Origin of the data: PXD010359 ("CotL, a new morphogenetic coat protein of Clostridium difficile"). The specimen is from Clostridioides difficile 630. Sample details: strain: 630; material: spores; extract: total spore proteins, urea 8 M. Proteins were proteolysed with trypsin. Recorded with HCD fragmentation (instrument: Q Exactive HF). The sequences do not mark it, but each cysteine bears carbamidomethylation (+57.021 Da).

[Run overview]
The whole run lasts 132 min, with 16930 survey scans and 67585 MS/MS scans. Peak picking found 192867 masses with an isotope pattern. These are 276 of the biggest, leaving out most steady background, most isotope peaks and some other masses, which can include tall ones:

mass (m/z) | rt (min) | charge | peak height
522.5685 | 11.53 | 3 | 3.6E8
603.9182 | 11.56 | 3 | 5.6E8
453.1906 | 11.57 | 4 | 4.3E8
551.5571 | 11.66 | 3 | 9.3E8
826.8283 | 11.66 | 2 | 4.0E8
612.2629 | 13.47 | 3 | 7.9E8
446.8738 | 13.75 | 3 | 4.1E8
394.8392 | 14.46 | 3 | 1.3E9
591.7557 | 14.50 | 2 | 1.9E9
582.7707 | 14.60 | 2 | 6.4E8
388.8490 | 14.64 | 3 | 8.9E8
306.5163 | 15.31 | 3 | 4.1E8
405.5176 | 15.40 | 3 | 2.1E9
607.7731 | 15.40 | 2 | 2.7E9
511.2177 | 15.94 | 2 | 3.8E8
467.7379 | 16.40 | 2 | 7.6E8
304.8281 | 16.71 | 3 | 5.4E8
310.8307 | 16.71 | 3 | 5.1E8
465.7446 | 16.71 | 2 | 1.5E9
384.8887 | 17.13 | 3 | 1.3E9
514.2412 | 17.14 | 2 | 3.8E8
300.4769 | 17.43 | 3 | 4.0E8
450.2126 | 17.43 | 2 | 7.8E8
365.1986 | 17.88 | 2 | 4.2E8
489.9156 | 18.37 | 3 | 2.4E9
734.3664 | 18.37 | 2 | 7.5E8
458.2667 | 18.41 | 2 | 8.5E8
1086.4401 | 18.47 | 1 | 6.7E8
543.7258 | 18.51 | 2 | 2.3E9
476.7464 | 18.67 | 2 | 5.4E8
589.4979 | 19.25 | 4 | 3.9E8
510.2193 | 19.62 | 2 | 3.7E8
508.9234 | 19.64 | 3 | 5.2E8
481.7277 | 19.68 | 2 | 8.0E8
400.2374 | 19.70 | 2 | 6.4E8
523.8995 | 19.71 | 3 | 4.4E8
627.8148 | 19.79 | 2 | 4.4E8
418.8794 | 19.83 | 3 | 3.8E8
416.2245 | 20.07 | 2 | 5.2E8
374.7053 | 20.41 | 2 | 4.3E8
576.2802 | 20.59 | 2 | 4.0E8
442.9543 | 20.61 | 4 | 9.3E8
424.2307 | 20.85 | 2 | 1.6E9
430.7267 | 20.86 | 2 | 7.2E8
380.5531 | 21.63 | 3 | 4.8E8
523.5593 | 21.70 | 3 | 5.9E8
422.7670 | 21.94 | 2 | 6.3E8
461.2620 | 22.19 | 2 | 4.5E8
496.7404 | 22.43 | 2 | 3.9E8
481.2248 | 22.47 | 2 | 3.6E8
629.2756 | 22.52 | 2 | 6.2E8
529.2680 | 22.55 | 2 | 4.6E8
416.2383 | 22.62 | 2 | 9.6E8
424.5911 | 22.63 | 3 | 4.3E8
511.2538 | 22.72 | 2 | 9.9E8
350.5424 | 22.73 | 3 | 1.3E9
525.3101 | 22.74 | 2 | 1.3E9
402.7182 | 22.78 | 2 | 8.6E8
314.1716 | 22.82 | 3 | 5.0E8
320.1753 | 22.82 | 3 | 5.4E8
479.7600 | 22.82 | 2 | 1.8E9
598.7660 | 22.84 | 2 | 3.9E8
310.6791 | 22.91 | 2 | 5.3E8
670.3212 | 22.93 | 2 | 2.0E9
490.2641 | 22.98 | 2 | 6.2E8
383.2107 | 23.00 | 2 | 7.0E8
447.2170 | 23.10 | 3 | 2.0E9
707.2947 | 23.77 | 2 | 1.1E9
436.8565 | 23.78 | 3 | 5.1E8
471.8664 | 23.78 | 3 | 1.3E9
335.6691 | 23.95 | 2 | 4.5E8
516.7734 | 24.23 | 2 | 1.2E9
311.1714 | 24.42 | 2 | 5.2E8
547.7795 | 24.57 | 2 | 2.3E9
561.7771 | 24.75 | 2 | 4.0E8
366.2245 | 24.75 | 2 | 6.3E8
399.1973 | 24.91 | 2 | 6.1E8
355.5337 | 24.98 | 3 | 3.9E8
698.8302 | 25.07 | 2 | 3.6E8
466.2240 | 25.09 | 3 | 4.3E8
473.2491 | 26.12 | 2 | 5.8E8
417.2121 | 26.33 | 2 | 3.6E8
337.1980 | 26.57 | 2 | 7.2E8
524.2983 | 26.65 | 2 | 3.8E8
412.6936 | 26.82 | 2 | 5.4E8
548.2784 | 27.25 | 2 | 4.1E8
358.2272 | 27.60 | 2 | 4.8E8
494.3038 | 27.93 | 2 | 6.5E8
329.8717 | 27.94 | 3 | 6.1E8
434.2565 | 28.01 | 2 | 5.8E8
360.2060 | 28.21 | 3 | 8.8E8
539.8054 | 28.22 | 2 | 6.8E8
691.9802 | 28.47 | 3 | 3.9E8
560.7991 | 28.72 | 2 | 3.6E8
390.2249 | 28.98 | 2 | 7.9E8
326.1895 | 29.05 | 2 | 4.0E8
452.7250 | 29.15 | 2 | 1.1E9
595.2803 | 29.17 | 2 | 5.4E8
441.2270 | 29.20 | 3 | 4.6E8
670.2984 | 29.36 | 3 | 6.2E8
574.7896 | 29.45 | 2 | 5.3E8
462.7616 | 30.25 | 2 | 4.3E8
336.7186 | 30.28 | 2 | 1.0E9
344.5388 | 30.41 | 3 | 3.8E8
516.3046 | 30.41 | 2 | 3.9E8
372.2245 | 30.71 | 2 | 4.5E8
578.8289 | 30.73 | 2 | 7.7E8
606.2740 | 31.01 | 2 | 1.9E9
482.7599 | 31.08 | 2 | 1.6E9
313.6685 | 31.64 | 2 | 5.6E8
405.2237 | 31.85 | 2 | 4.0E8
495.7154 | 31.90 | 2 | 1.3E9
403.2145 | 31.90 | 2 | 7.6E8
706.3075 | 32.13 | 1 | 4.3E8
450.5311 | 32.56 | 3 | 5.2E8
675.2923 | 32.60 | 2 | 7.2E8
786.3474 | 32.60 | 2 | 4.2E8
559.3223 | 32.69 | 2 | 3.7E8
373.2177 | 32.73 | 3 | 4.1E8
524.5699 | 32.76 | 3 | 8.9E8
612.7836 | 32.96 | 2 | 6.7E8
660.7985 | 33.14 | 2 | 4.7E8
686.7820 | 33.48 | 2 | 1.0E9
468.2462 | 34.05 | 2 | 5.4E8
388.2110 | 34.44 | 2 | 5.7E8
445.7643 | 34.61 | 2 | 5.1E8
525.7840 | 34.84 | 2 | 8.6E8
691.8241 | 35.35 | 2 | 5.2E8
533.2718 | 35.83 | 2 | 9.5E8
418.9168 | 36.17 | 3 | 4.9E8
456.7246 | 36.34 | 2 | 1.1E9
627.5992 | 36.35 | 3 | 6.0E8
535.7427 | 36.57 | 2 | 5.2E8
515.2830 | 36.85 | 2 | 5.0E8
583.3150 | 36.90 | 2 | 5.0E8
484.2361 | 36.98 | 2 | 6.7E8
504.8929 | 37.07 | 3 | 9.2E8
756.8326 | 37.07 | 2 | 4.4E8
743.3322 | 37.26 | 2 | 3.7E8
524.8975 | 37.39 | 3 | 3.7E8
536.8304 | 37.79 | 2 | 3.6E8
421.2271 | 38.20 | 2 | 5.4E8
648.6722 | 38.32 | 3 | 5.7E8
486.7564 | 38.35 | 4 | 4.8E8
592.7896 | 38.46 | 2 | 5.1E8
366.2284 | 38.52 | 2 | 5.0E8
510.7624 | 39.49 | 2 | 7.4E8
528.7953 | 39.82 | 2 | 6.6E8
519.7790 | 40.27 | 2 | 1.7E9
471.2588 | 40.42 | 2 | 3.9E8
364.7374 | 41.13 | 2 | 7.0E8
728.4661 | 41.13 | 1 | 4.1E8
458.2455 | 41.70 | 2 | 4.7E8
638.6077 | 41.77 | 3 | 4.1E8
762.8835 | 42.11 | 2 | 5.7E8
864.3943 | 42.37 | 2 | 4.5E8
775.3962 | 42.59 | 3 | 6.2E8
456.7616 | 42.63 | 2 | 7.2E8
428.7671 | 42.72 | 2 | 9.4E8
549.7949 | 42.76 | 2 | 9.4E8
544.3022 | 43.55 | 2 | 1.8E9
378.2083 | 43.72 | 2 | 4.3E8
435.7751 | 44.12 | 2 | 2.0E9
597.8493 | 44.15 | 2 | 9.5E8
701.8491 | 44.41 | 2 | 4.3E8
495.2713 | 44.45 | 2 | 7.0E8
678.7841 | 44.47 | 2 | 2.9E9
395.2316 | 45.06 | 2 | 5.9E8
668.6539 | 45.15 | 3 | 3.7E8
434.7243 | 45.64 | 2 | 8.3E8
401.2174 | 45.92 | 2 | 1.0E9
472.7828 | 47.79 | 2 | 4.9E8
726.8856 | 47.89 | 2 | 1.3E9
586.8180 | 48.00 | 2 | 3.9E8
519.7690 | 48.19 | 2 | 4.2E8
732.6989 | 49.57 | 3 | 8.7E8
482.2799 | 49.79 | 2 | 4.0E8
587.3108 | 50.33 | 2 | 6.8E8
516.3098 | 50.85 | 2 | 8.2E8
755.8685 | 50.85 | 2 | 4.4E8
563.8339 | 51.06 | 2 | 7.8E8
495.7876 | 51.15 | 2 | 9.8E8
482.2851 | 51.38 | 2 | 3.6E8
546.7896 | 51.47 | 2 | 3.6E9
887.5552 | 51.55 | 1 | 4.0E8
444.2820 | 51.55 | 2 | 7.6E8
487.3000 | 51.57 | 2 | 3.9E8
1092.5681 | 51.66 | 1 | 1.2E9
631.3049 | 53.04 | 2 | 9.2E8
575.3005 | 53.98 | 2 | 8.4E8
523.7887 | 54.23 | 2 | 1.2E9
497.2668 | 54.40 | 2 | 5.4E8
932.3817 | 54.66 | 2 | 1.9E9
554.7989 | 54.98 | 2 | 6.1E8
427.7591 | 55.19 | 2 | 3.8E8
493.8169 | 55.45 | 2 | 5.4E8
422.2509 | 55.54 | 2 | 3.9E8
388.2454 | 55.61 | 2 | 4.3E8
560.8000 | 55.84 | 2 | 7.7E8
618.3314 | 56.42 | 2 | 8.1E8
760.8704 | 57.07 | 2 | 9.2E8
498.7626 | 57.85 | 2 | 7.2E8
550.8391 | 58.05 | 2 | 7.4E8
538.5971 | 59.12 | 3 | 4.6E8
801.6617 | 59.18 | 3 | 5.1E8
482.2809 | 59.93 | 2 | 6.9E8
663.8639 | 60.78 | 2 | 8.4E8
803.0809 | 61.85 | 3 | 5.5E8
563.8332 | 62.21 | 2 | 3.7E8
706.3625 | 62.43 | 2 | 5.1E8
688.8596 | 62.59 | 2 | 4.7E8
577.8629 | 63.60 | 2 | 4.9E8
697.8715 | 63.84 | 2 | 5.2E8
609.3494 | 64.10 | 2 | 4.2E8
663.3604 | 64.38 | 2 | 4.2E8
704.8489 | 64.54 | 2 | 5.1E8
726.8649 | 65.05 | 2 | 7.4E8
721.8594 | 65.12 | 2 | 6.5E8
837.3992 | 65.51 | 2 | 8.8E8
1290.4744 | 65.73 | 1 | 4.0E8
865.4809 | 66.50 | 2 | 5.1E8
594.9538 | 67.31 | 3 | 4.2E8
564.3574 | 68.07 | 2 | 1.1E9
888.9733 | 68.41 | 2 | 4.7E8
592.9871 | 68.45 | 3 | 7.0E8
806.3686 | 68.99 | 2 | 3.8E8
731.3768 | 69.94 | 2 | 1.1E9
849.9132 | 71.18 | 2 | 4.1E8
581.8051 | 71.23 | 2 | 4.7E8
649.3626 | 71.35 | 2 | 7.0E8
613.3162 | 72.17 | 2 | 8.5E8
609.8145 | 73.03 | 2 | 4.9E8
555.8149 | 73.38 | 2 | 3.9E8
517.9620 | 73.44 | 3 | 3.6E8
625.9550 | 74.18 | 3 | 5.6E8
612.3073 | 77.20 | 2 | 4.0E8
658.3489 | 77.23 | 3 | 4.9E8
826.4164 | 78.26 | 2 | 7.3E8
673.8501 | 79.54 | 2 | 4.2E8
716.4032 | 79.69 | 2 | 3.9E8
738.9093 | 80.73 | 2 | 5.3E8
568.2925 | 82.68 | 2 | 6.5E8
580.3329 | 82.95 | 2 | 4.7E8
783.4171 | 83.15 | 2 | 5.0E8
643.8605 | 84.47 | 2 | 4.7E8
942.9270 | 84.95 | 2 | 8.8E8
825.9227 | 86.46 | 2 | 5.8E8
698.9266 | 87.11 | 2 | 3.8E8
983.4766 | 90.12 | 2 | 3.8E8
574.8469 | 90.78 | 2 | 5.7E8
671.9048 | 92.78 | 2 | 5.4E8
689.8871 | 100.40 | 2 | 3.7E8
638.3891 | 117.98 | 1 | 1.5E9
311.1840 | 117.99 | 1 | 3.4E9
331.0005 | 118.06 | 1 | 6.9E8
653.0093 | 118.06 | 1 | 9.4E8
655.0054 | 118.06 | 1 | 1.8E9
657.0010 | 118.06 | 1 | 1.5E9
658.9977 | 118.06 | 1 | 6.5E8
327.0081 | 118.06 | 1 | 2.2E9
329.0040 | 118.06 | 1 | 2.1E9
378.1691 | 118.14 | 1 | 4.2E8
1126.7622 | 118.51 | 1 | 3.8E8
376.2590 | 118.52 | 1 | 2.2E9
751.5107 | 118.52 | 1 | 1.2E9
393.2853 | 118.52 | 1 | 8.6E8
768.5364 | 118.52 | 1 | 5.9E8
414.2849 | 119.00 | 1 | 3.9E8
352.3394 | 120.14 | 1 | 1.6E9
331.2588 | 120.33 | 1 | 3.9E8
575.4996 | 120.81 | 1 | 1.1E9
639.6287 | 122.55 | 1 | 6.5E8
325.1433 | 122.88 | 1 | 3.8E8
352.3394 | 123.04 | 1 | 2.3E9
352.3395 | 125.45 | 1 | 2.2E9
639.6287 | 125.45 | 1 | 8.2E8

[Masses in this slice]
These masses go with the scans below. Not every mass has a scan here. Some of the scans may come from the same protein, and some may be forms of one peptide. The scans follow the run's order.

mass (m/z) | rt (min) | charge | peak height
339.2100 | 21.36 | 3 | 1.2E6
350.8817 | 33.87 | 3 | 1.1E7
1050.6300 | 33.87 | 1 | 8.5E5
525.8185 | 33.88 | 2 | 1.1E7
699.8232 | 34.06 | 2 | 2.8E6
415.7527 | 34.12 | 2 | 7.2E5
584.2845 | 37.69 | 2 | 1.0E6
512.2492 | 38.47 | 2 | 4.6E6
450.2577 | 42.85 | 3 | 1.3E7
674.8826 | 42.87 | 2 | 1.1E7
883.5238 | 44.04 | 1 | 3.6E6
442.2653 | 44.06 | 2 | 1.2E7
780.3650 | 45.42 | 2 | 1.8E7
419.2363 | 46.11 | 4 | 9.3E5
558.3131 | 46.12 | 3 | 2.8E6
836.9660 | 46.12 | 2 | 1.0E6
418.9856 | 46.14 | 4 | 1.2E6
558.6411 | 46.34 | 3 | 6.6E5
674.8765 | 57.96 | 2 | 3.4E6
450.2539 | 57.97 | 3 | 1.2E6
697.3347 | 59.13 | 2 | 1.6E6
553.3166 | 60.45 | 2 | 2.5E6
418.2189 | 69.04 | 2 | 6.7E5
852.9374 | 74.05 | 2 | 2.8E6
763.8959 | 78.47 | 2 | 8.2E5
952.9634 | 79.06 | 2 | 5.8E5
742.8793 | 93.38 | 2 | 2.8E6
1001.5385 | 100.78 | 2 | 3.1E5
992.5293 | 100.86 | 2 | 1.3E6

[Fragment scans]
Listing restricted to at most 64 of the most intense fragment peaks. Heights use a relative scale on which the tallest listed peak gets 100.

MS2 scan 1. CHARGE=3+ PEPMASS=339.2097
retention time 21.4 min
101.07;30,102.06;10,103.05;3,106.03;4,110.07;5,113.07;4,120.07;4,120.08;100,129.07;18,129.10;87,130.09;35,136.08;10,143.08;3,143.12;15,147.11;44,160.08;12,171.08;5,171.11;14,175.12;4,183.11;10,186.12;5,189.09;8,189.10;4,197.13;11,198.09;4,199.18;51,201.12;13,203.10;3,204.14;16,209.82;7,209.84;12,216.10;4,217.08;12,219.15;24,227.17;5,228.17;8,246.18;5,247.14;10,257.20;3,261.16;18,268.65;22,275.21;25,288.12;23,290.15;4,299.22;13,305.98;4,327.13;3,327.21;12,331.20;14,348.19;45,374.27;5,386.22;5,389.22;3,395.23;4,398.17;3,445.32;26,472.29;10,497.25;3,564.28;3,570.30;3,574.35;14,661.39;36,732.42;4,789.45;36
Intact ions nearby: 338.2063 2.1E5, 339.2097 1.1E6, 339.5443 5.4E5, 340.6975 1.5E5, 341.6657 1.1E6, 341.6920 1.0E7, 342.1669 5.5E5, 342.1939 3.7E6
What each peak is:
y1+ +K: 147.11
y2+ +K: 275.21
y3+ +V: 374.27
y4+ +A: 445.32
y5+ +E: 574.35
y6+ +S: 661.39
y6++: 331.20
y7+ +A: 732.42
y8+ +G: 789.45
y8++: 395.23
b2+ +II: 227.17
y1-H2O+: 129.10
y1-NH3+: 130.09
y2-H2O+: 257.20
y8-H2O++: 386.22
a2+: 199.18
internal GAS-H2O: 198.09
internal GAS: 216.10
internal ASE: 288.12
Imm-E: 102.06
Leading candidate: IIGASEAVKK
Certainty: very strong
Protein: DNA mismatch repair ATPase MutS (CD630_34080, Q180Q6)

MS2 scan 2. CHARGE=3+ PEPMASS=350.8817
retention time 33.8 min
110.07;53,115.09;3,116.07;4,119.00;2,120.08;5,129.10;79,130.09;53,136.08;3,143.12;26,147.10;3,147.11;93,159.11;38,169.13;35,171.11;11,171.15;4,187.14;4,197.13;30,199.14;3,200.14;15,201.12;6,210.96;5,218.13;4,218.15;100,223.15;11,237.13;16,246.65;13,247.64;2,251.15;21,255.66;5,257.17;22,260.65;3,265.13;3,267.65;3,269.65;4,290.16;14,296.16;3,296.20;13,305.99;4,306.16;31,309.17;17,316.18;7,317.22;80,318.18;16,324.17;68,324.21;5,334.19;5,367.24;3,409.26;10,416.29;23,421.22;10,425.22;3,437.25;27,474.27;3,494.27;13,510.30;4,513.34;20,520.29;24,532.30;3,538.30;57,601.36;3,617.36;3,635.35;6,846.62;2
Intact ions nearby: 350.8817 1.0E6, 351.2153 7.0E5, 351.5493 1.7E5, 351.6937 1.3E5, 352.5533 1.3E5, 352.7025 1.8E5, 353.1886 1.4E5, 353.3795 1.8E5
What each peak is:
y1+ +K: 147.11
y2+ +A: 218.15
y3+ +V: 317.22
y3++: 159.11
y4+ +V: 416.29
y5+ +P: 513.34
y5++: 257.17
b3+ +SVH: 324.17
b4+ +I: 437.25
b5+ +T: 538.30
b5++: 269.65
b6+ +P: 635.35
b6++: 318.18
y1-H2O+: 129.10
y1-NH3+: 130.09
y2-H2O+: 200.14
y2-NH3+: 201.12
b3-H2O+: 306.16
b5-H2O+: 520.29
b5-H2O++: 260.65
b6-H2O++: 309.17
a4+: 409.26
a5+: 510.30
internal VA-CO: 143.12
internal PV-CO: 169.13
internal VA: 171.11
internal VV-CO: 171.15
internal PV: 197.13
internal VV: 199.14
internal HI-CO: 223.15
internal VH: 237.13
internal HI: 251.15
internal PVV: 296.20
Imm-H: 110.07
Leading candidate: SVHITPVVAK
Certainty: very strong
Protein: tRNA/rRNA methyltransferase, TrmH family, group3 (CD630_00550, Q18CE0)

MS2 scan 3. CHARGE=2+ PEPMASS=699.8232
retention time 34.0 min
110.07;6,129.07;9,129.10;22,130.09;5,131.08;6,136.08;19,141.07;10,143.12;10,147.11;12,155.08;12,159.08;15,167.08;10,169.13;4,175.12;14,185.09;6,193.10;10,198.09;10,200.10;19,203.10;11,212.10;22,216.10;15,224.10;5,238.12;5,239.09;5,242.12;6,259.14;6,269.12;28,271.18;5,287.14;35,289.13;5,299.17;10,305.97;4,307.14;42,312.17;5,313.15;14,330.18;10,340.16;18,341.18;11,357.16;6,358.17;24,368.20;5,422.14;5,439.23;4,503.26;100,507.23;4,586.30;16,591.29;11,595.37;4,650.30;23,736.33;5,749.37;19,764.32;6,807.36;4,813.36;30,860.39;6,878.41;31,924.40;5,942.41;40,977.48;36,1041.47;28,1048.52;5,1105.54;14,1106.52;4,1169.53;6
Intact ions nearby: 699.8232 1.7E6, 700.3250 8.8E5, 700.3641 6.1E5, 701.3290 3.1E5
What each peak is:
y1+ +K: 147.11
y2+ +C: 307.14
y4+ +PV: 503.26
y5+ +M[+15.9949]: 650.30
y6+ +Y: 813.36
y7+ +E: 942.41
y8+ +V: 1041.47
y10+ +GA: 1169.53
b2+ +AS: 159.08
b4+ +AG: 287.14
b5+ +A: 358.17
y1-H2O+: 129.10
y1-NH3+: 130.09
y2-H2O+: 289.13
y5-CH4SO+: 586.30
y6-CH4SO+: 749.37
y7-CH4SO+: 878.41
y7-H2O+: 924.40
y8-CH4SO+: 977.48
y10-CH4SO+: 1105.54
b2-H2O+: 141.07
b3-H2O+: 212.10
b4-H2O+: 269.12
b5-H2O+: 340.16
b6-H2O+: 439.23
a2+: 131.08
a4+: 259.14
a5+: 330.18
internal AG: 129.07
internal SAG-H2O: 198.09
internal AGA: 200.10
internal SAG: 216.10
internal AGAV: 299.17
internal PVC: 357.16
internal YM[+15.9949]PV: 507.23
Imm-Y: 136.08
Leading candidate: ASAGAVEYM[+15.9949]PVCK
Certainty: very strong
Protein: tRNA/rRNA methyltransferase, TrmH family, group3 (CD630_00550, Q18CE0)

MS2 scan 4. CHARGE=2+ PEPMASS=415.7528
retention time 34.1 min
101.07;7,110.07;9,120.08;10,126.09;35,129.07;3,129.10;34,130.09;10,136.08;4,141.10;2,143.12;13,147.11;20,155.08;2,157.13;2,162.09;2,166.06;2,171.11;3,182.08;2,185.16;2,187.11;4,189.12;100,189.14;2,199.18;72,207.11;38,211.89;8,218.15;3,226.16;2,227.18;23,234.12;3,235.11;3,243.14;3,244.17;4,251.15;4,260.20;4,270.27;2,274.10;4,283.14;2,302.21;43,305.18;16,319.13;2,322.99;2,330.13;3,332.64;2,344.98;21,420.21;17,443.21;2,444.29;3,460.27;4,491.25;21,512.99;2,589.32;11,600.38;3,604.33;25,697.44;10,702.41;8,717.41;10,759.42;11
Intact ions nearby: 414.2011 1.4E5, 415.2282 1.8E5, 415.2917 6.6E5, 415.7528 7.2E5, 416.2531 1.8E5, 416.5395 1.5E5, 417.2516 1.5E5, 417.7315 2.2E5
What each peak is:
y1+ +K: 147.11
y2+ +A: 218.15
y3+ +S: 305.18
y4+ +N[+0.9840]: 420.21
y5+ +A: 491.25
y6+ +I: 604.33
b2+ +IL: 227.18
y1-H2O+: 129.10
y1-NH3+: 130.09
a2+: 199.18
internal AN[+0.9840]S: 274.10
Leading candidate: ILIAN[+0.9840]SAK
Certainty: very strong
Protein: tRNA/rRNA methyltransferase, TrmH family, group3 (CD630_00550, Q18CE0)

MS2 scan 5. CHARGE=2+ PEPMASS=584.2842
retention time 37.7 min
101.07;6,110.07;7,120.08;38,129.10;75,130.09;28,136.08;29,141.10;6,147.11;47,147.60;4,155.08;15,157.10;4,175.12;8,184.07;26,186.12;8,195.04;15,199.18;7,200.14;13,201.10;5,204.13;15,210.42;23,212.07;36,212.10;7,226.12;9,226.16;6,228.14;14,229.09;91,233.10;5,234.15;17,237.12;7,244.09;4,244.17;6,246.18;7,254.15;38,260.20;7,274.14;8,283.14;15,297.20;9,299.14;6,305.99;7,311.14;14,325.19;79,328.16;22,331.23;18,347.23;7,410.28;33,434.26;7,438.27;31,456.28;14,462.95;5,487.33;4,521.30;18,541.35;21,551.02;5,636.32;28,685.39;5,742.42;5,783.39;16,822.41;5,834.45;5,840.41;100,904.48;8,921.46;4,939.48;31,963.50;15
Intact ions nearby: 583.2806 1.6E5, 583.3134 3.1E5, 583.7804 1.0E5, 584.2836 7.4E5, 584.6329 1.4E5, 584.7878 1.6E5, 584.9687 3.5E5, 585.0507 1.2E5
What each peak is:
y1+ +K: 147.11
y2+ +S: 234.15
y3+ +L: 347.23
y4+ +S: 434.26
y5+ +S: 521.30
y6+ +D: 636.32
y7+ +F: 783.39
y8+ +G: 840.41
y9+ +V: 939.48
b2+ +NN: 229.09
b3+ +V: 328.16
y1-H2O+: 129.10
y1-NH3+: 130.09
y8-H2O+: 822.41
y9-H2O+: 921.46
b2-NH3+: 212.07
b3-NH3+: 311.14
a2+: 201.10
internal VG: 157.10
Imm-F: 120.08
Leading candidate: NNVGFDSSLSK
Certainty: very strong
Protein: Aminodeoxychorismate lyase (4-amino-4-deoxychorismate lyase) (ADC lyase) (ADCL) (pabC, Q18BW9)

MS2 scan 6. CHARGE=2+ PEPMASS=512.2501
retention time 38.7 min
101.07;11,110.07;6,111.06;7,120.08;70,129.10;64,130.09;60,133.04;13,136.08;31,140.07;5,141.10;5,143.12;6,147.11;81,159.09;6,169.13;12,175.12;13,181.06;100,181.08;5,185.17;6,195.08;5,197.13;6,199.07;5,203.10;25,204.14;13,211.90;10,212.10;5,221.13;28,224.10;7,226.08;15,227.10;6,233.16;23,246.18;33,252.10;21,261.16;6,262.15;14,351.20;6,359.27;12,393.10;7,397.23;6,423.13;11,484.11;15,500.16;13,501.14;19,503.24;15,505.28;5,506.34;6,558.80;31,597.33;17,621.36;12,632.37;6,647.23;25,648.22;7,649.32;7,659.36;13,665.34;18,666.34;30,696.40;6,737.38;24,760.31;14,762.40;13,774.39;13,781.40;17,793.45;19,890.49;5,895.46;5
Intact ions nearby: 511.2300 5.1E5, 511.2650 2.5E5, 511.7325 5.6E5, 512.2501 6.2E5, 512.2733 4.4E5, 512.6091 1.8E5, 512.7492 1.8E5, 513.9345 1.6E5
What each peak is:
y1+ +K: 147.11
y2+ +V: 246.18
y3+ +I: 359.27
y4+ +F: 506.34
y5+ +D: 621.36
y6+ +C: 781.40
y1-H2O+: 129.10
y1-NH3+: 130.09
b2-NH3+: 226.08
b4-H2O+: 500.16
b4-NH3+: 501.14
b5-H2O+: 647.23
b5-NH3+: 648.22
b6-H2O+: 760.31
a1+: 101.07
precursor-H2O++: 503.24
internal CDF: 423.13
Imm-F: 120.08
Imm-C(cam): 133.04
Leading candidate: QNCDFIVK
Certainty: very strong
Protein: tRNA/rRNA methyltransferase, TrmH family, group3 (CD630_00550, Q18CE0)

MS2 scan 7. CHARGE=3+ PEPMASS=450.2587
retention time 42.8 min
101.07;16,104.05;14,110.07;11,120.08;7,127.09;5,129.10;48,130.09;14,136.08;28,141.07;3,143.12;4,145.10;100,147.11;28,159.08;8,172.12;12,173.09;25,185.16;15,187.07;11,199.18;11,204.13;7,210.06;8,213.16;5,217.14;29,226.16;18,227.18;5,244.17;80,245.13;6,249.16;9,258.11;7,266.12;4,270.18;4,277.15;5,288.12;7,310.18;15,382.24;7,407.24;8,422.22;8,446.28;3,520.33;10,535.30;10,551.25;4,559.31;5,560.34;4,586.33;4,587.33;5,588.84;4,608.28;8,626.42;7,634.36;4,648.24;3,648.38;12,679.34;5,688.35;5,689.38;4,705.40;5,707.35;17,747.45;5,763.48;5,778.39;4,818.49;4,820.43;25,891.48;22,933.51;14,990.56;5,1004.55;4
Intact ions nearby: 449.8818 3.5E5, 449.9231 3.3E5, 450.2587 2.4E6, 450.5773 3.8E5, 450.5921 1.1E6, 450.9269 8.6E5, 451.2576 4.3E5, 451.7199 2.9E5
What each peak is:
y1+ +K: 147.11
y2+ +P: 244.17
y6+: 626.42
y7+ +H: 763.48
y7++: 382.24
y12++: 588.84
b2+ +TA: 173.09
b3+ +D: 288.12
y1-H2O+: 129.10
y1-NH3+: 130.09
y2-H2O+: 226.16
a2+: 145.10
internal ADA: 258.11
internal GAH: 266.12
internal GVI: 270.18
internal HGVI: 407.24
Imm-H: 110.07
Leading candidate: TADAVGAHGVIIPK
Certainty: very strong
Protein: tRNA/rRNA methyltransferase, TrmH family, group3 (CD630_00550, Q18CE0)

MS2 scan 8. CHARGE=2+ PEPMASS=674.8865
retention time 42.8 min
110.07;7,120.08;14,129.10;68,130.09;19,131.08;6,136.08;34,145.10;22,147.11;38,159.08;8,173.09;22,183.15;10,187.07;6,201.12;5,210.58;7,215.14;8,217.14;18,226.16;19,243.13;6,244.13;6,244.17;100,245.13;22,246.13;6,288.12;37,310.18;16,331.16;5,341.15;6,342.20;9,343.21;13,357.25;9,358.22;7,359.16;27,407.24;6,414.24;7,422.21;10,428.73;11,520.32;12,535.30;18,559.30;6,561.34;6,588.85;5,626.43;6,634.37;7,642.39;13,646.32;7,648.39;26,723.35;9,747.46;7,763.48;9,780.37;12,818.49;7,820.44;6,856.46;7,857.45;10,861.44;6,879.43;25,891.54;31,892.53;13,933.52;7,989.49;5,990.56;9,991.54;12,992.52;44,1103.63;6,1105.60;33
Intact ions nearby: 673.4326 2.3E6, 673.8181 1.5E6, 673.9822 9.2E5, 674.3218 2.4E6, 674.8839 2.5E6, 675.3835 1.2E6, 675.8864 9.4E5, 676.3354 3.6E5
The same neutral mass as scan 7, at another charge and at about the same time. The peaks in common include that scan's b2+, b3+, y1+, y2+, y6+, y7+ and y12++.
What each peak is:
y1+ +K: 147.11
y2+ +P: 244.17
y3+ +I: 357.25
y6+ +GVI: 626.43
y7+ +H: 763.48
y9+ +GA: 891.54
y12++ +DAV: 588.85
b2+ +TA: 173.09
b3+ +D: 288.12
b4+ +A: 359.16
b8+: 723.35
b9+ +G: 780.37
b10+ +V: 879.43
b11+ +I: 992.52
b12+ +I: 1105.60
y1-H2O+: 129.10
y1-NH3+: 130.09
y2-H2O+: 226.16
b4-H2O+: 341.15
a2+: 145.10
a4+: 331.16
internal AD-CO: 159.08
internal AD: 187.07
internal HGVI: 407.24
Imm-H: 110.07
Leading candidate: TADAVGAHGVIIPK
Certainty: strong
Protein: tRNA/rRNA methyltransferase, TrmH family, group3 (CD630_00550, Q18CE0)

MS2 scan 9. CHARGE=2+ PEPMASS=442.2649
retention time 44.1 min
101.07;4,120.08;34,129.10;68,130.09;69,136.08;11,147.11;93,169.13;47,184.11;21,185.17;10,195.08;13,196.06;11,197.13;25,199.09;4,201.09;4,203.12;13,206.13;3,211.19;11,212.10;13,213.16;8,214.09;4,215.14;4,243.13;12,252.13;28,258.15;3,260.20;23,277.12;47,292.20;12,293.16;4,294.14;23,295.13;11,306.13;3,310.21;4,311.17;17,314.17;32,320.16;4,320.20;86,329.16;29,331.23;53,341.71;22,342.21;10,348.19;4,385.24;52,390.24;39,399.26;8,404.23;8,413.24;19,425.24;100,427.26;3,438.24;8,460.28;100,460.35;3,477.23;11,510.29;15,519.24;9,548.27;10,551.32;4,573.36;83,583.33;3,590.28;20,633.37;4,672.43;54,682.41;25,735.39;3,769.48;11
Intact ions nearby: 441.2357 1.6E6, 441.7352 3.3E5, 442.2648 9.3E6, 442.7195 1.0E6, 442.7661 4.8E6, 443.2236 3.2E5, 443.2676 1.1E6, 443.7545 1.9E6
What each peak is:
y1+ +K: 147.11
y2+ +I: 260.20
y3+ +A: 331.23
y4+ +E: 460.28
y5+ +I: 573.36
y6+ +V: 672.43
y7+ +P: 769.48
y7++: 385.24
b2+ +NP: 212.10
b3+ +V: 311.17
y1-H2O+: 129.10
y1-NH3+: 130.09
b2-NH3+: 195.08
b3-H2O+: 293.16
b3-NH3+: 294.14
a2+: 184.11
internal PV-CO: 169.13
internal VI-CO: 185.17
internal PV: 197.13
internal EA: 201.09
internal VI: 213.16
internal IE-CO: 215.14
internal IE: 243.13
internal PVI: 310.21
internal IEA: 314.17
internal VIEA: 413.24
internal IEAI: 427.26
internal PVIEA: 510.29
Leading candidate: NPVIEAIK
Certainty: very strong
Protein: tRNA/rRNA methyltransferase, TrmH family, group3 (CD630_00550, Q18CE0)

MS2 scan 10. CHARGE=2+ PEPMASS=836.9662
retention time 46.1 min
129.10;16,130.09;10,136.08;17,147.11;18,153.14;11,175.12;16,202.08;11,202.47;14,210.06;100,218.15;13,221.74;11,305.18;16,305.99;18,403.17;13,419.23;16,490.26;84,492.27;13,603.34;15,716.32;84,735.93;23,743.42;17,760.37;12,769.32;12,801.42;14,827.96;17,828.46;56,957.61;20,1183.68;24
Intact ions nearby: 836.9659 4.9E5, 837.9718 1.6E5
Compared with scan 4, this peptide measures about 842.43 Da heavier. Recurring here: scan 4's y1+, y2+ and y3+.
What each peak is:
y1+ +K: 147.11
y2+ +A: 218.15
y3+ +S: 305.18
y4+ +N: 419.23
y5+ +A: 490.26
y6+ +I: 603.34
y9+ +KIL: 957.61
y13++: 735.93
b6+: 716.32
y1-H2O+: 129.10
y1-NH3+: 130.09
precursor-H2O++: 827.96
precursor-NH3++: 828.46
internal NS: 202.08
Leading candidate: SDREIDKILIANSAK
Certainty: very strong
Protein: tRNA/rRNA methyltransferase, TrmH family, group3 (CD630_00550, Q18CE0)

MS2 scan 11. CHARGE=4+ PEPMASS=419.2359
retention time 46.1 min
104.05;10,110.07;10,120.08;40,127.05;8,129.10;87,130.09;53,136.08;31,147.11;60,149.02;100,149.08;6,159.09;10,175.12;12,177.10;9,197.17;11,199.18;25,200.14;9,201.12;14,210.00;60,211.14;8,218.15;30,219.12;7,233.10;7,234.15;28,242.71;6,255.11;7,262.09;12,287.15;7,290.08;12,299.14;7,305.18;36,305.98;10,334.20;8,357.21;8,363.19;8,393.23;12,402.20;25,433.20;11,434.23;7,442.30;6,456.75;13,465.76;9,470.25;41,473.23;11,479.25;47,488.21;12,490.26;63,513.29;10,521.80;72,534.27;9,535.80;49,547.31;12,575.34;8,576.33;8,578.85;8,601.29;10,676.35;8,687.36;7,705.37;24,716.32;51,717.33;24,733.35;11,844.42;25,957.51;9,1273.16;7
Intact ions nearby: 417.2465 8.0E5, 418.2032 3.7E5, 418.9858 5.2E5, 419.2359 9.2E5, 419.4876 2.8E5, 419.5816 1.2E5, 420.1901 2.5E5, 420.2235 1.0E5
What each peak is:
y1+ +K: 147.11
y2+ +A: 218.15
y3+ +S: 305.18
y5+ +AN: 490.26
b4+: 488.21
b5+ +I: 601.29
b6+ +D: 716.32
b7+ +K: 844.42
b8+ +I: 957.51
b8++: 479.25
b9++ +L: 535.80
y1-H2O+: 129.10
y1-NH3+: 130.09
y2-H2O+: 200.14
y2-NH3+: 201.12
y4-NH3+: 402.20
y5-NH3+: 473.23
b8-H2O++: 470.25
internal IDK: 357.21
Leading candidate: SDREIDKILIANSAK picked at isotope +1
Certainty: very strong
Protein: tRNA/rRNA methyltransferase, TrmH family, group3 (CD630_00550, Q18CE0)

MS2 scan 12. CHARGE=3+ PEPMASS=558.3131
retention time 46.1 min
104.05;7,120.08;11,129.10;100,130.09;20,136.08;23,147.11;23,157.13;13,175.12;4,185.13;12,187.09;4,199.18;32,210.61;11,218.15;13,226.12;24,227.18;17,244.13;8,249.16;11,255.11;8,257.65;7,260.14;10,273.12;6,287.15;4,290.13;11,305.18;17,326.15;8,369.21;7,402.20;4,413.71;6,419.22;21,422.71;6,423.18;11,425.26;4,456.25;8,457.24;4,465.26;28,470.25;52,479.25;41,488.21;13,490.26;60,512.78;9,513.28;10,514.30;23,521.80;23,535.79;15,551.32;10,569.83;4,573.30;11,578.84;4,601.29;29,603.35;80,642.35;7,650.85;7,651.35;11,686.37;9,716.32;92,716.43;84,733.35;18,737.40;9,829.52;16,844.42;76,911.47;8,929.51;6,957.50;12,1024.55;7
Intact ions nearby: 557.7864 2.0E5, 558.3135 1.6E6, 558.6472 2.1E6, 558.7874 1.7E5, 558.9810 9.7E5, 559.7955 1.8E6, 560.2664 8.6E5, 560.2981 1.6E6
Same neutral mass as scan 10, in a different charge state and at about the same time. The peaks in common include that scan's b6+, y1+, y2+, y3+, y4+, y5+ and y6+.
What each peak is:
y1+ +K: 147.11
y2+ +A: 218.15
y3+ +S: 305.18
y4+ +N: 419.22
y5+ +A: 490.26
y6+ +I: 603.35
y7+ +L: 716.43
y8+ +I: 829.52
b4+: 488.21
b5+ +I: 601.29
b6+ +D: 716.32
b7+ +K: 844.42
b7++: 422.71
b8+ +I: 957.50
b8++: 479.25
b9++ +L: 535.79
y1-H2O+: 129.10
y1-NH3+: 130.09
y4-NH3+: 402.20
b7-H2O++: 413.71
b8-H2O++: 470.25
a5+: 573.30
internal IA-CO: 157.13
internal IA: 185.13
internal IL-CO: 199.18
internal IL: 227.18
internal DK: 244.13
internal ANS-H2O: 255.11
internal ANS: 273.12
Leading candidate: SDREIDKILIANSAK
Certainty: very strong
Protein: tRNA/rRNA methyltransferase, TrmH family, group3 (CD630_00550, Q18CE0)

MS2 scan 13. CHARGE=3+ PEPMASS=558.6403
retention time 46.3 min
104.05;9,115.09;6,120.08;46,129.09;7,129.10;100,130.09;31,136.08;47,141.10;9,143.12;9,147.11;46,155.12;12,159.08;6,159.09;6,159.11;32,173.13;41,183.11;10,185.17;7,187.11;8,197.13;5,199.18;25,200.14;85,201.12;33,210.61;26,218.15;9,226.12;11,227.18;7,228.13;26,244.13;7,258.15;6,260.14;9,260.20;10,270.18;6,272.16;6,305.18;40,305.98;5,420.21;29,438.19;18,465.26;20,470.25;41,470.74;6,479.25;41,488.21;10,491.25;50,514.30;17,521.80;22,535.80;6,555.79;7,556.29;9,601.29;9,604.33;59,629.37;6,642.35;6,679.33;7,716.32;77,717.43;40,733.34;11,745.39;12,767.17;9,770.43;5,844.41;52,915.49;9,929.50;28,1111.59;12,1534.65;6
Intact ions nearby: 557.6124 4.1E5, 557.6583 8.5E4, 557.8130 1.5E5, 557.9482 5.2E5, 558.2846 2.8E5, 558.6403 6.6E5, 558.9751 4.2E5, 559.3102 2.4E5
Relative to scan 10, the neutral mass is about 0.98 Da heavier. Recurring here: that scan's b6+, y1+, y2+ and y3+. Moved by the same mass: scan 10's y4+ to 420.21, y5+ to 491.25, y6+ to 604.33.
What each peak is:
y1+ +K: 147.11
y2+ +A: 218.15
y3+ +S: 305.18
y4+ +N[+0.9840]: 420.21
y4++: 210.61
y5+ +A: 491.25
y6+ +I: 604.33
b4+: 488.21
b5+ +I: 601.29
b6+ +D: 716.32
b7+ +K: 844.41
b8++ +I: 479.25
b9++ +L: 535.80
y1-H2O+: 129.10
y1-NH3+: 130.09
y2-H2O+: 200.14
y2-NH3+: 201.12
b8-H2O++: 470.25
b8-NH3++: 470.74
internal SA: 159.08
internal IL-CO: 199.18
internal IL: 227.18
internal DK: 244.13
Leading candidate: SDREIDKILIAN[+0.9840]SAK
Certainty: very strong
Protein: tRNA/rRNA methyltransferase, TrmH family, group3 (CD630_00550, Q18CE0)

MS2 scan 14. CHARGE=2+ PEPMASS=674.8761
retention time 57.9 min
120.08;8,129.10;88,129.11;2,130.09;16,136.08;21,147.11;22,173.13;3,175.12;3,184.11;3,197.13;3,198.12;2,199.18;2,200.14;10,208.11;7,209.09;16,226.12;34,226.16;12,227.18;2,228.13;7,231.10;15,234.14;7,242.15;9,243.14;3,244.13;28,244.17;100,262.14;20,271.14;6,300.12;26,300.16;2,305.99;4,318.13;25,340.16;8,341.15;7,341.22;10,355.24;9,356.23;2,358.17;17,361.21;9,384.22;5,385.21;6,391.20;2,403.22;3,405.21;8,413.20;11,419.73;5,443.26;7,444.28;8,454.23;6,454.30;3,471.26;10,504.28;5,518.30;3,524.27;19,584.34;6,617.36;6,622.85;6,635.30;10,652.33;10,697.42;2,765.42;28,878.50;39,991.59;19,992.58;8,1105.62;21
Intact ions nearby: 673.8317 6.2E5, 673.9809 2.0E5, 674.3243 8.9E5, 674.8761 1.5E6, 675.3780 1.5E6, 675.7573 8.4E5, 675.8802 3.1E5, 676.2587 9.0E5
What each peak is:
y1+ +K: 147.11
y2+ +D: 262.14
y3+ +V: 361.21
y4+ +Y: 524.27
y5+ +Q: 652.33
y6+ +I: 765.42
y7+ +I: 878.50
y8+ +I: 991.59
y9+ +N: 1105.62
y10++ +K: 617.36
b2+ +DK: 244.13
b3+ +N: 358.17
b4+ +I: 471.26
b5+ +I: 584.34
b6+ +I: 697.42
y1-H2O+: 129.10
y1-NH3+: 130.09
y5-NH3+: 635.30
b2-H2O+: 226.12
b3-H2O+: 340.16
b3-NH3+: 341.15
b4-NH3+: 454.23
a4+: 443.26
internal II-CO: 199.18
internal NI-CO: 200.14
internal II: 227.18
internal NI: 228.13
internal IQ: 242.15
internal KN: 243.14
internal NII: 341.22
internal IIQ: 355.24
internal KNI: 356.23
internal QYV: 391.20
internal IQY: 405.21
internal NIII: 454.30
internal IQYV: 504.28
internal IIQY: 518.30
Imm-Y: 136.08
Leading candidate: DKNIIIQYVDK
Certainty: very strong
Protein: tRNA/rRNA methyltransferase, TrmH family, group3 (CD630_00550, Q18CE0)

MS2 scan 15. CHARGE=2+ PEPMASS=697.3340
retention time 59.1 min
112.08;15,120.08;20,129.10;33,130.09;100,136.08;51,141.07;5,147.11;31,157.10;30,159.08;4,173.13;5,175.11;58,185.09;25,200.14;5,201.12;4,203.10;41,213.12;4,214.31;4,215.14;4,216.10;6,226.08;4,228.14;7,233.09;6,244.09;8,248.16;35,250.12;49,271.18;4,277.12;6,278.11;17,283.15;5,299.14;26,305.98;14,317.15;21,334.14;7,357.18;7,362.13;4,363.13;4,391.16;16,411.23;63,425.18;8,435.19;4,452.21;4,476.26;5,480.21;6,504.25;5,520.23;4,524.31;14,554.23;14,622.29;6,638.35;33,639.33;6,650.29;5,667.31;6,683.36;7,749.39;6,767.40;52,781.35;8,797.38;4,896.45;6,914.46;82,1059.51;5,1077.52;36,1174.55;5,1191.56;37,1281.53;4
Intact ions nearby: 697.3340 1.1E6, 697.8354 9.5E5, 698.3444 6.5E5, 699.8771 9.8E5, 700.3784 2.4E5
What each peak is:
y1+ +K: 147.11
y2+ +T: 248.16
y3+ +Y: 411.23
y4+ +I: 524.31
y5+ +N: 638.35
y6+ +E: 767.40
y7+ +F: 914.46
y8+ +Y: 1077.52
y9+ +N: 1191.56
b2+ +TT: 203.10
b3+ +N: 317.15
b4+ +Y: 480.21
y1-H2O+: 129.10
y1-NH3+: 130.09
y6-H2O+: 749.39
y7-H2O+: 896.45
y8-H2O+: 1059.51
y9-NH3+: 1174.55
b2-H2O+: 185.09
b3-H2O+: 299.14
a2+: 175.11
internal NI-CO: 200.14
internal TN: 216.10
internal EN-H2O: 226.08
internal NI: 228.14
internal EN: 244.09
internal NY-CO: 250.12
internal FE: 277.12
internal NY: 278.11
internal ENI: 357.18
internal FEN: 391.16
internal NYF: 425.18
internal FENI: 504.25
internal NYFE: 554.23
Imm-F: 120.08
Imm-Y: 136.08
Leading candidate: TTNYFENIYTK
Certainty: very strong
Protein: Aminodeoxychorismate lyase (4-amino-4-deoxychorismate lyase) (ADC lyase) (ADCL) (pabC, Q18BW9)

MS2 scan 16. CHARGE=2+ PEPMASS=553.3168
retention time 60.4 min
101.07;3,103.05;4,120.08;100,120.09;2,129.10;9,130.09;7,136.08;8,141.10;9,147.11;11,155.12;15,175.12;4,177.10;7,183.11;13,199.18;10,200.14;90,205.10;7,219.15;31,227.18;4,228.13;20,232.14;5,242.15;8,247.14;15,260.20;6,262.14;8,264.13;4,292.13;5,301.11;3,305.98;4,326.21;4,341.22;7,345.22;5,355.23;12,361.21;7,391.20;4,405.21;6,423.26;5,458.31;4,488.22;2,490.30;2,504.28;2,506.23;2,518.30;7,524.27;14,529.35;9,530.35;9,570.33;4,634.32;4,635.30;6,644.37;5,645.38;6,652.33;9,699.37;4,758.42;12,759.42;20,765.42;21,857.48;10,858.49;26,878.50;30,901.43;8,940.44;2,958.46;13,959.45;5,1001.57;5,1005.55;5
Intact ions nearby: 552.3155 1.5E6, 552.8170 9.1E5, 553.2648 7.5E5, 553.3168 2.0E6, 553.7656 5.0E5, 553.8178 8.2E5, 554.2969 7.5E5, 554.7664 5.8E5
Against scan 14, the neutral mass is about 243.12 Da lighter. Shared peaks include that scan's y1+, y2+, y3+, y4+, y5+, y6+ and y7+. Shifted by that mass: that scan's b4+ to 228.13 (b2+ here), b5+ to 341.22 (b3+ here).
What each peak is:
y1+ +K: 147.11
y2+ +D: 262.14
y3+ +V: 361.21
y4+ +Y: 524.27
y5+ +Q: 652.33
y6+ +I: 765.42
y7+ +I: 878.50
b2+ +NI: 228.13
b3+ +I: 341.22
y1-H2O+: 129.10
y1-NH3+: 130.09
y5-H2O+: 634.32
y5-NH3+: 635.30
a2+: 200.14
internal IIQ: 355.23
internal QYV: 391.20
internal IQY: 405.21
internal QYVD: 506.23
internal IIQY: 518.30
Imm-Q: 101.07
Imm-Y: 136.08
Leading candidate: NIIIQYVDK
Certainty: very strong
Protein: tRNA/rRNA methyltransferase, TrmH family, group3 (CD630_00550, Q18CE0)

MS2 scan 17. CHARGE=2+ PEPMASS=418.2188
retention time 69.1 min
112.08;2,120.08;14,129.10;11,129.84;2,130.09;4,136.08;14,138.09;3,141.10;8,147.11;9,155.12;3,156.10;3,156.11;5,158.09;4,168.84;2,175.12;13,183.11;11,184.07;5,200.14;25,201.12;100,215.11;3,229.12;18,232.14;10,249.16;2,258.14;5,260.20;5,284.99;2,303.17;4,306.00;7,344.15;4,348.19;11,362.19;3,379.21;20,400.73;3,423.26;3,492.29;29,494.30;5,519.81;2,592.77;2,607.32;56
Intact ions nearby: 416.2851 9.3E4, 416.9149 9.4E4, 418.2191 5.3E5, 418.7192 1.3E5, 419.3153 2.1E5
What each peak is:
y1+ +R: 175.12
y2+ +G: 232.14
y3+ +F: 379.21
y4+ +L: 492.29
y5+ +D: 607.32
b2+ +DL: 229.12
b3+ +D: 344.15
y1-NH3+: 158.09
y2-NH3+: 215.11
y3-NH3+: 362.19
a2+: 201.12
Imm-F: 120.08
Leading candidate: DLDLFGR
Certainty: very strong
Protein: DNA mismatch repair ATPase MutS (CD630_34080, Q180Q6)

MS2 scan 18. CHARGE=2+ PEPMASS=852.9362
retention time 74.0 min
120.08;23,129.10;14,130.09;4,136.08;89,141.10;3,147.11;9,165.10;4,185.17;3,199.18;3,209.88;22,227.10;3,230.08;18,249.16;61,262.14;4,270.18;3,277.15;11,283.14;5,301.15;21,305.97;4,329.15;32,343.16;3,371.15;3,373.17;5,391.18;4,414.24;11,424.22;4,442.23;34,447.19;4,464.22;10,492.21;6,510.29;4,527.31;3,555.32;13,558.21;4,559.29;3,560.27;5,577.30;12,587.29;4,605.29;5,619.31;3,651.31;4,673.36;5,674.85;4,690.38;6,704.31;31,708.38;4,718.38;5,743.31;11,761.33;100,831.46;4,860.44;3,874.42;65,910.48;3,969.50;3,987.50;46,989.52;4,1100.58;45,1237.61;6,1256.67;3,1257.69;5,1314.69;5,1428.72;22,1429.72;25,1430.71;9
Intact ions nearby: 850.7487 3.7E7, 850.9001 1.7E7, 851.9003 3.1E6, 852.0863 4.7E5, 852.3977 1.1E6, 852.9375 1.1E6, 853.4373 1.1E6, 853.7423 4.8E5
What each peak is: none made
Leading candidate: none found

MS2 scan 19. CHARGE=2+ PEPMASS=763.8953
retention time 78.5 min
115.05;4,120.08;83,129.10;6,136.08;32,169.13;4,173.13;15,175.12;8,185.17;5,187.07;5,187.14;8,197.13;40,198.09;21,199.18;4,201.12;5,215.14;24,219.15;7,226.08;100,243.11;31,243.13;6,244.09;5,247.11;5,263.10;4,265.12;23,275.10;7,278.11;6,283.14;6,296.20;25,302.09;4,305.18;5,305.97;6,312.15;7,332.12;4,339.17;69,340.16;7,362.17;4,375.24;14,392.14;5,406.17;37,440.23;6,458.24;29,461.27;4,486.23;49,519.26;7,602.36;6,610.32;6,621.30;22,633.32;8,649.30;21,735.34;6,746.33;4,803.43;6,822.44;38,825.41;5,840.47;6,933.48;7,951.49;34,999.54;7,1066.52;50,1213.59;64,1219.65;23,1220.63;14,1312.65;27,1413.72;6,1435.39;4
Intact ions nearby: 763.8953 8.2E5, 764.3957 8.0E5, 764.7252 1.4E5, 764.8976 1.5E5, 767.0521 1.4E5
What each peak is:
y1+ +R: 175.12
y3+ +SI: 375.24
y5+ +NI: 602.36
y7+ +GY: 822.44
y8+ +E: 951.49
y9+ +D: 1066.52
y10+ +F: 1213.59
y11+ +V: 1312.65
y12+ +T: 1413.72
b2+ +IT: 215.14
b4+ +VF: 461.27
y8-H2O+: 933.48
b2-H2O+: 197.13
b3-H2O+: 296.20
a2+: 187.14
internal TV-CO: 173.13
internal EG: 187.07
internal TV: 201.12
internal FD: 263.10
internal YN: 278.11
internal VFD: 362.17
internal FDE: 392.14
Imm-F: 120.08
Imm-Y: 136.08
Leading candidate: ITVFDEGYNISIR
Certainty: very strong
Protein: Aminodeoxychorismate lyase (4-amino-4-deoxychorismate lyase) (ADC lyase) (ADCL) (pabC, Q18BW9)

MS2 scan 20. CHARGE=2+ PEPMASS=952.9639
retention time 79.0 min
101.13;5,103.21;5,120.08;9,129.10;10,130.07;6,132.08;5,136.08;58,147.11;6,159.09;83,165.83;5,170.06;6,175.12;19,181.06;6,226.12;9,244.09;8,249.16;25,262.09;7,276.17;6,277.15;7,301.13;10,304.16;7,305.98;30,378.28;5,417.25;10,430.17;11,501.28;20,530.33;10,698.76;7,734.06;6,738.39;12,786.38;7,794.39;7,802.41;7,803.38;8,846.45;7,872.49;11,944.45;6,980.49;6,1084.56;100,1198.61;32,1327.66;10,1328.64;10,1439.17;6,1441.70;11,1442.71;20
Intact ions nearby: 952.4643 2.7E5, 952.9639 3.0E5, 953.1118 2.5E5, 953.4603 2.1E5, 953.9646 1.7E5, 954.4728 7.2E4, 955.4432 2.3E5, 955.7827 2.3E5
What each peak is:
y1+ +R: 175.12
y2+ +E: 304.16
y3+ +L: 417.25
y4+ +I: 530.33
y7+ +ENV: 872.49
y9+ +PD: 1084.56
y10+ +N: 1198.61
y11+ +E: 1327.66
y12+ +N: 1441.70
b2+ +YL: 277.15
a2+: 249.16
internal NE: 244.09
internal WN: 301.13
internal WNE: 430.17
Imm-Y: 136.08
Imm-W: 159.09
y12+ isotope: 1442.71
Leading candidate: YLWNENPDENVILER picked at isotope +1
Certainty: weak
Runners-up: YLWNENPDENVIIER picked at isotope +1, weak
Leucine and isoleucine cannot be told apart here.
Protein: DNA mismatch repair ATPase MutS (CD630_34080, Q180Q6)

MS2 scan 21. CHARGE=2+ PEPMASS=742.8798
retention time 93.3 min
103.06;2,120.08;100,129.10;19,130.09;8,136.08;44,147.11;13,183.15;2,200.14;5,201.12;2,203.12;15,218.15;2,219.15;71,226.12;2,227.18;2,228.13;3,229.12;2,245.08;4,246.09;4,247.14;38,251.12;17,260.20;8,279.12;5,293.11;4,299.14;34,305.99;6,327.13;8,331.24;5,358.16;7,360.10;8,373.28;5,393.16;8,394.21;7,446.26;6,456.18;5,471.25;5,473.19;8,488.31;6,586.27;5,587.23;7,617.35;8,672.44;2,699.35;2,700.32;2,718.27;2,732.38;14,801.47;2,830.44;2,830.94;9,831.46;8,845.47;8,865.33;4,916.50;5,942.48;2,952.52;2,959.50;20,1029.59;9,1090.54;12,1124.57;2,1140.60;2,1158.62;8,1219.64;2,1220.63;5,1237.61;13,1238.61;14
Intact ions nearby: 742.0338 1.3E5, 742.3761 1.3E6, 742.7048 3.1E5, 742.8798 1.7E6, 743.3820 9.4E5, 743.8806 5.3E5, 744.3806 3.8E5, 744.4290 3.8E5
What each peak is:
y1+ +K: 147.11
y2+ +A: 218.15
y3+ +L: 331.24
y4+ +D: 446.26
y6+ +LI: 672.44
y7+ +E: 801.47
y8+ +D: 916.50
y9+ +L: 1029.59
y10+ +E: 1158.62
b2+ +YY: 327.13
b3+ +E: 456.18
y1-H2O+: 129.10
y1-NH3+: 130.09
y2-H2O+: 200.14
y2-NH3+: 201.12
a2+: 299.14
internal ELD: 358.16
internal LDEL: 471.25
Imm-Y: 136.08
Leading candidate: YYELDELIDLAK
Certainty: very strong
Protein: tRNA/rRNA methyltransferase, TrmH family, group3 (CD630_00550, Q18CE0)
Likely co-fragmented peptide: FVFMNIDEDIIK (2+), giving b2+ 247.14, y2+ 260.20, y3+ 373.28, b3+ 394.21, y4+ 488.31, y5+ 617.35, y6+ 732.38, y7+ 845.47, y8+ 959.50, y9+ 1090.54, y10+ 1237.61

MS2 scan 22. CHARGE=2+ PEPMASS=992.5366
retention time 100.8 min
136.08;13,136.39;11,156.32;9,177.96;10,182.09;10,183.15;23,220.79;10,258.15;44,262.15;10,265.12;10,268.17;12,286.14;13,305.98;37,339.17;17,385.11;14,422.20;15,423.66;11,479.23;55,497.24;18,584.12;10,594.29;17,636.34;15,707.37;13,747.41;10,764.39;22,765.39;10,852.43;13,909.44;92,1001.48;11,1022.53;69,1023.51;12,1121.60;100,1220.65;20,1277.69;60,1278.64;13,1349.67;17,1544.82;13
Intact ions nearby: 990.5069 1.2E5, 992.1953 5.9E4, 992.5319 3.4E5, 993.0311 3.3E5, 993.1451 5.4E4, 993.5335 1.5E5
What each peak is:
y2+ +SR: 262.15
y6+: 636.34
y7+ +E: 765.39
y8+ +S: 852.43
y9+ +G: 909.44
y10+ +I: 1022.53
y11+ +V: 1121.60
y12+ +V: 1220.65
y13+ +G: 1277.69
y16+ +GPL: 1544.82
b3+ +[-17.0265]-QNL: 339.17
b5+ +TG: 497.24
b6+ +P: 594.29
b7+ +L: 707.37
b8+ +G: 764.39
b4-H2O+: 422.20
b5-H2O+: 479.23
internal IGS: 258.15
internal GPL: 268.17
Leading candidate: [-17.0265]-QNLTGPLGVVIGSEGFGISR
Certainty: strong
Protein: tRNA/rRNA methyltransferase, TrmH family, group3 (CD630_00550, Q18CE0)

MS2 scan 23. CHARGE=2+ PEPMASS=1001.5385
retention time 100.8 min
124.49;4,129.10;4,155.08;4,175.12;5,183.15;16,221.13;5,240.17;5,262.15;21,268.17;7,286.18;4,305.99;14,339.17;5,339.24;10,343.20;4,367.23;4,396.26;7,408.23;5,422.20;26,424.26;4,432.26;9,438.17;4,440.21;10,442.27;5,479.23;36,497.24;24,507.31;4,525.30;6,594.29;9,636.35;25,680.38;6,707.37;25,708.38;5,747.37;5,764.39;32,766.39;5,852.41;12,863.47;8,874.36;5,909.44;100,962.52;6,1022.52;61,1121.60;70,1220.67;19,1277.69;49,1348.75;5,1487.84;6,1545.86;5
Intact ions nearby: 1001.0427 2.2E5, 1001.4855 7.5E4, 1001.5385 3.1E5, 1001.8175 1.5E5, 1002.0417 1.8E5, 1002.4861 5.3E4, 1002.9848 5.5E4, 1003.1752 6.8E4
What each peak is:
y1+ +R: 175.12
y2+ +S: 262.15
y4+ +GI: 432.26
y6+ +GF: 636.35
y8+ +SE: 852.41
y9+ +G: 909.44
y10+ +I: 1022.52
y11+ +V: 1121.60
y12+ +V: 1220.67
y13+ +G: 1277.69
y15+ +PL: 1487.84
y7-H2O+: 747.37
b3-NH3+: 339.17
b4-NH3+: 440.21
b5-NH3+: 497.24
b6-NH3+: 594.29
b7-NH3+: 707.37
b8-NH3+: 764.39
b9-NH3+: 863.47
b10-NH3+: 962.52
internal GP: 155.08
internal GPL: 268.17
internal PLGV: 367.23
Leading candidate: QNLTGPLGVVIGSEGFGISR picked at isotope +1
Certainty: moderate
Runners-up: Q[+0.9840]NLTGPLGVVIGSEGFGISR, very weak; QN[+0.9840]LTGPLGVVIGSEGFGISR, very weak
Either deamidation, or the instrument picked a heavier isotope.
Protein: tRNA/rRNA methyltransferase, TrmH family, group3 (CD630_00550, Q18CE0)

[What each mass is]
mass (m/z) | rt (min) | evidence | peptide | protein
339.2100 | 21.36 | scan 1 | IIGASEAVKK | DNA mismatch repair ATPase MutS (Q180Q6)
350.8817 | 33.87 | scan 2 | SVHITPVVAK | tRNA/rRNA methyltransferase, TrmH family, group3 (Q18CE0)
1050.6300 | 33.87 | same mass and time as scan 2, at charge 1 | SVHITPVVAK | tRNA/rRNA methyltransferase, TrmH family, group3 (Q18CE0)
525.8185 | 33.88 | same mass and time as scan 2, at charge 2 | SVHITPVVAK | tRNA/rRNA methyltransferase, TrmH family, group3 (Q18CE0)
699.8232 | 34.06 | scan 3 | ASAGAVEYM[+15.9949]PVCK | tRNA/rRNA methyltransferase, TrmH family, group3 (Q18CE0)
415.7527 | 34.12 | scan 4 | ILIAN[+0.9840]SAK | tRNA/rRNA methyltransferase, TrmH family, group3 (Q18CE0)
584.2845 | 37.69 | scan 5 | NNVGFDSSLSK | pabC
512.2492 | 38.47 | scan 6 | QNCDFIVK | tRNA/rRNA methyltransferase, TrmH family, group3 (Q18CE0)
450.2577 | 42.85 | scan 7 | TADAVGAHGVIIPK | tRNA/rRNA methyltransferase, TrmH family, group3 (Q18CE0)
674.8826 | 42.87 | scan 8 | TADAVGAHGVIIPK | tRNA/rRNA methyltransferase, TrmH family, group3 (Q18CE0)
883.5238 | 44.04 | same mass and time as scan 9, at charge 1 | NPVIEAIK | tRNA/rRNA methyltransferase, TrmH family, group3 (Q18CE0)
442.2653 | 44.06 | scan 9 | NPVIEAIK | tRNA/rRNA methyltransferase, TrmH family, group3 (Q18CE0)
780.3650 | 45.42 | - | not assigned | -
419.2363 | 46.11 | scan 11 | SDREIDKILIANSAK picked at isotope +1 | tRNA/rRNA methyltransferase, TrmH family, group3 (Q18CE0)
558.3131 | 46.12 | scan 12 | SDREIDKILIANSAK | tRNA/rRNA methyltransferase, TrmH family, group3 (Q18CE0)
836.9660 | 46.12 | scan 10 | SDREIDKILIANSAK | tRNA/rRNA methyltransferase, TrmH family, group3 (Q18CE0)
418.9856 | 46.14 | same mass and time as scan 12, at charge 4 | SDREIDKILIANSAK | tRNA/rRNA methyltransferase, TrmH family, group3 (Q18CE0)
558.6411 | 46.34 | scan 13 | SDREIDKILIAN[+0.9840]SAK | tRNA/rRNA methyltransferase, TrmH family, group3 (Q18CE0)
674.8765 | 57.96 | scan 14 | DKNIIIQYVDK | tRNA/rRNA methyltransferase, TrmH family, group3 (Q18CE0)
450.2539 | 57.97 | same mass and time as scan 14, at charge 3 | DKNIIIQYVDK | tRNA/rRNA methyltransferase, TrmH family, group3 (Q18CE0)
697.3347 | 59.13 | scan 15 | TTNYFENIYTK | pabC
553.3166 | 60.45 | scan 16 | NIIIQYVDK | tRNA/rRNA methyltransferase, TrmH family, group3 (Q18CE0)
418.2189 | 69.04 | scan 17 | DLDLFGR | DNA mismatch repair ATPase MutS (Q180Q6)
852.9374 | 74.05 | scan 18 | not assigned | -
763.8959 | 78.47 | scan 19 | ITVFDEGYNISIR | pabC
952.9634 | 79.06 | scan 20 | YLWNENPDENVILER picked at isotope +1 (I or L uncertain) | DNA mismatch repair ATPase MutS (Q180Q6)
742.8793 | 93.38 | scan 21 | YYELDELIDLAK | tRNA/rRNA methyltransferase, TrmH family, group3 (Q18CE0)
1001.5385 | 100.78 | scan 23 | QNLTGPLGVVIGSEGFGISR picked at isotope +1 (uncertain) | tRNA/rRNA methyltransferase, TrmH family, group3 (Q18CE0)
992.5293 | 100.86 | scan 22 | [-17.0265]-QNLTGPLGVVIGSEGFGISR | tRNA/rRNA methyltransferase, TrmH family, group3 (Q18CE0)

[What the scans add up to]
- Scans 1, 17 and 20: 3 peptides of DNA mismatch repair ATPase MutS (CD630_34080, Q180Q6). These scans cover residues 119-125, 147-161 and 521-530 of its 598 residues.
- Scans 2, 3, 4, 6, 7, 8, 9, 10, 11, 12, 13, 14, 16, 21, 22 and 23: 11 peptides of tRNA/rRNA methyltransferase, TrmH family, group3 (CD630_00550, Q18CE0). These scans cover residues 11-33, 46-56, 80-91, 117-130, 133-155, 186-205 and 209-216 of its 248 residues.
- Scans 5, 15 and 19: 3 peptides of Aminodeoxychorismate lyase (4-amino-4-deoxychorismate lyase) (ADC lyase) (ADCL) (pabC, Q18BW9). These scans cover residues 3-13, 77-89 and 121-131 of its 247 residues.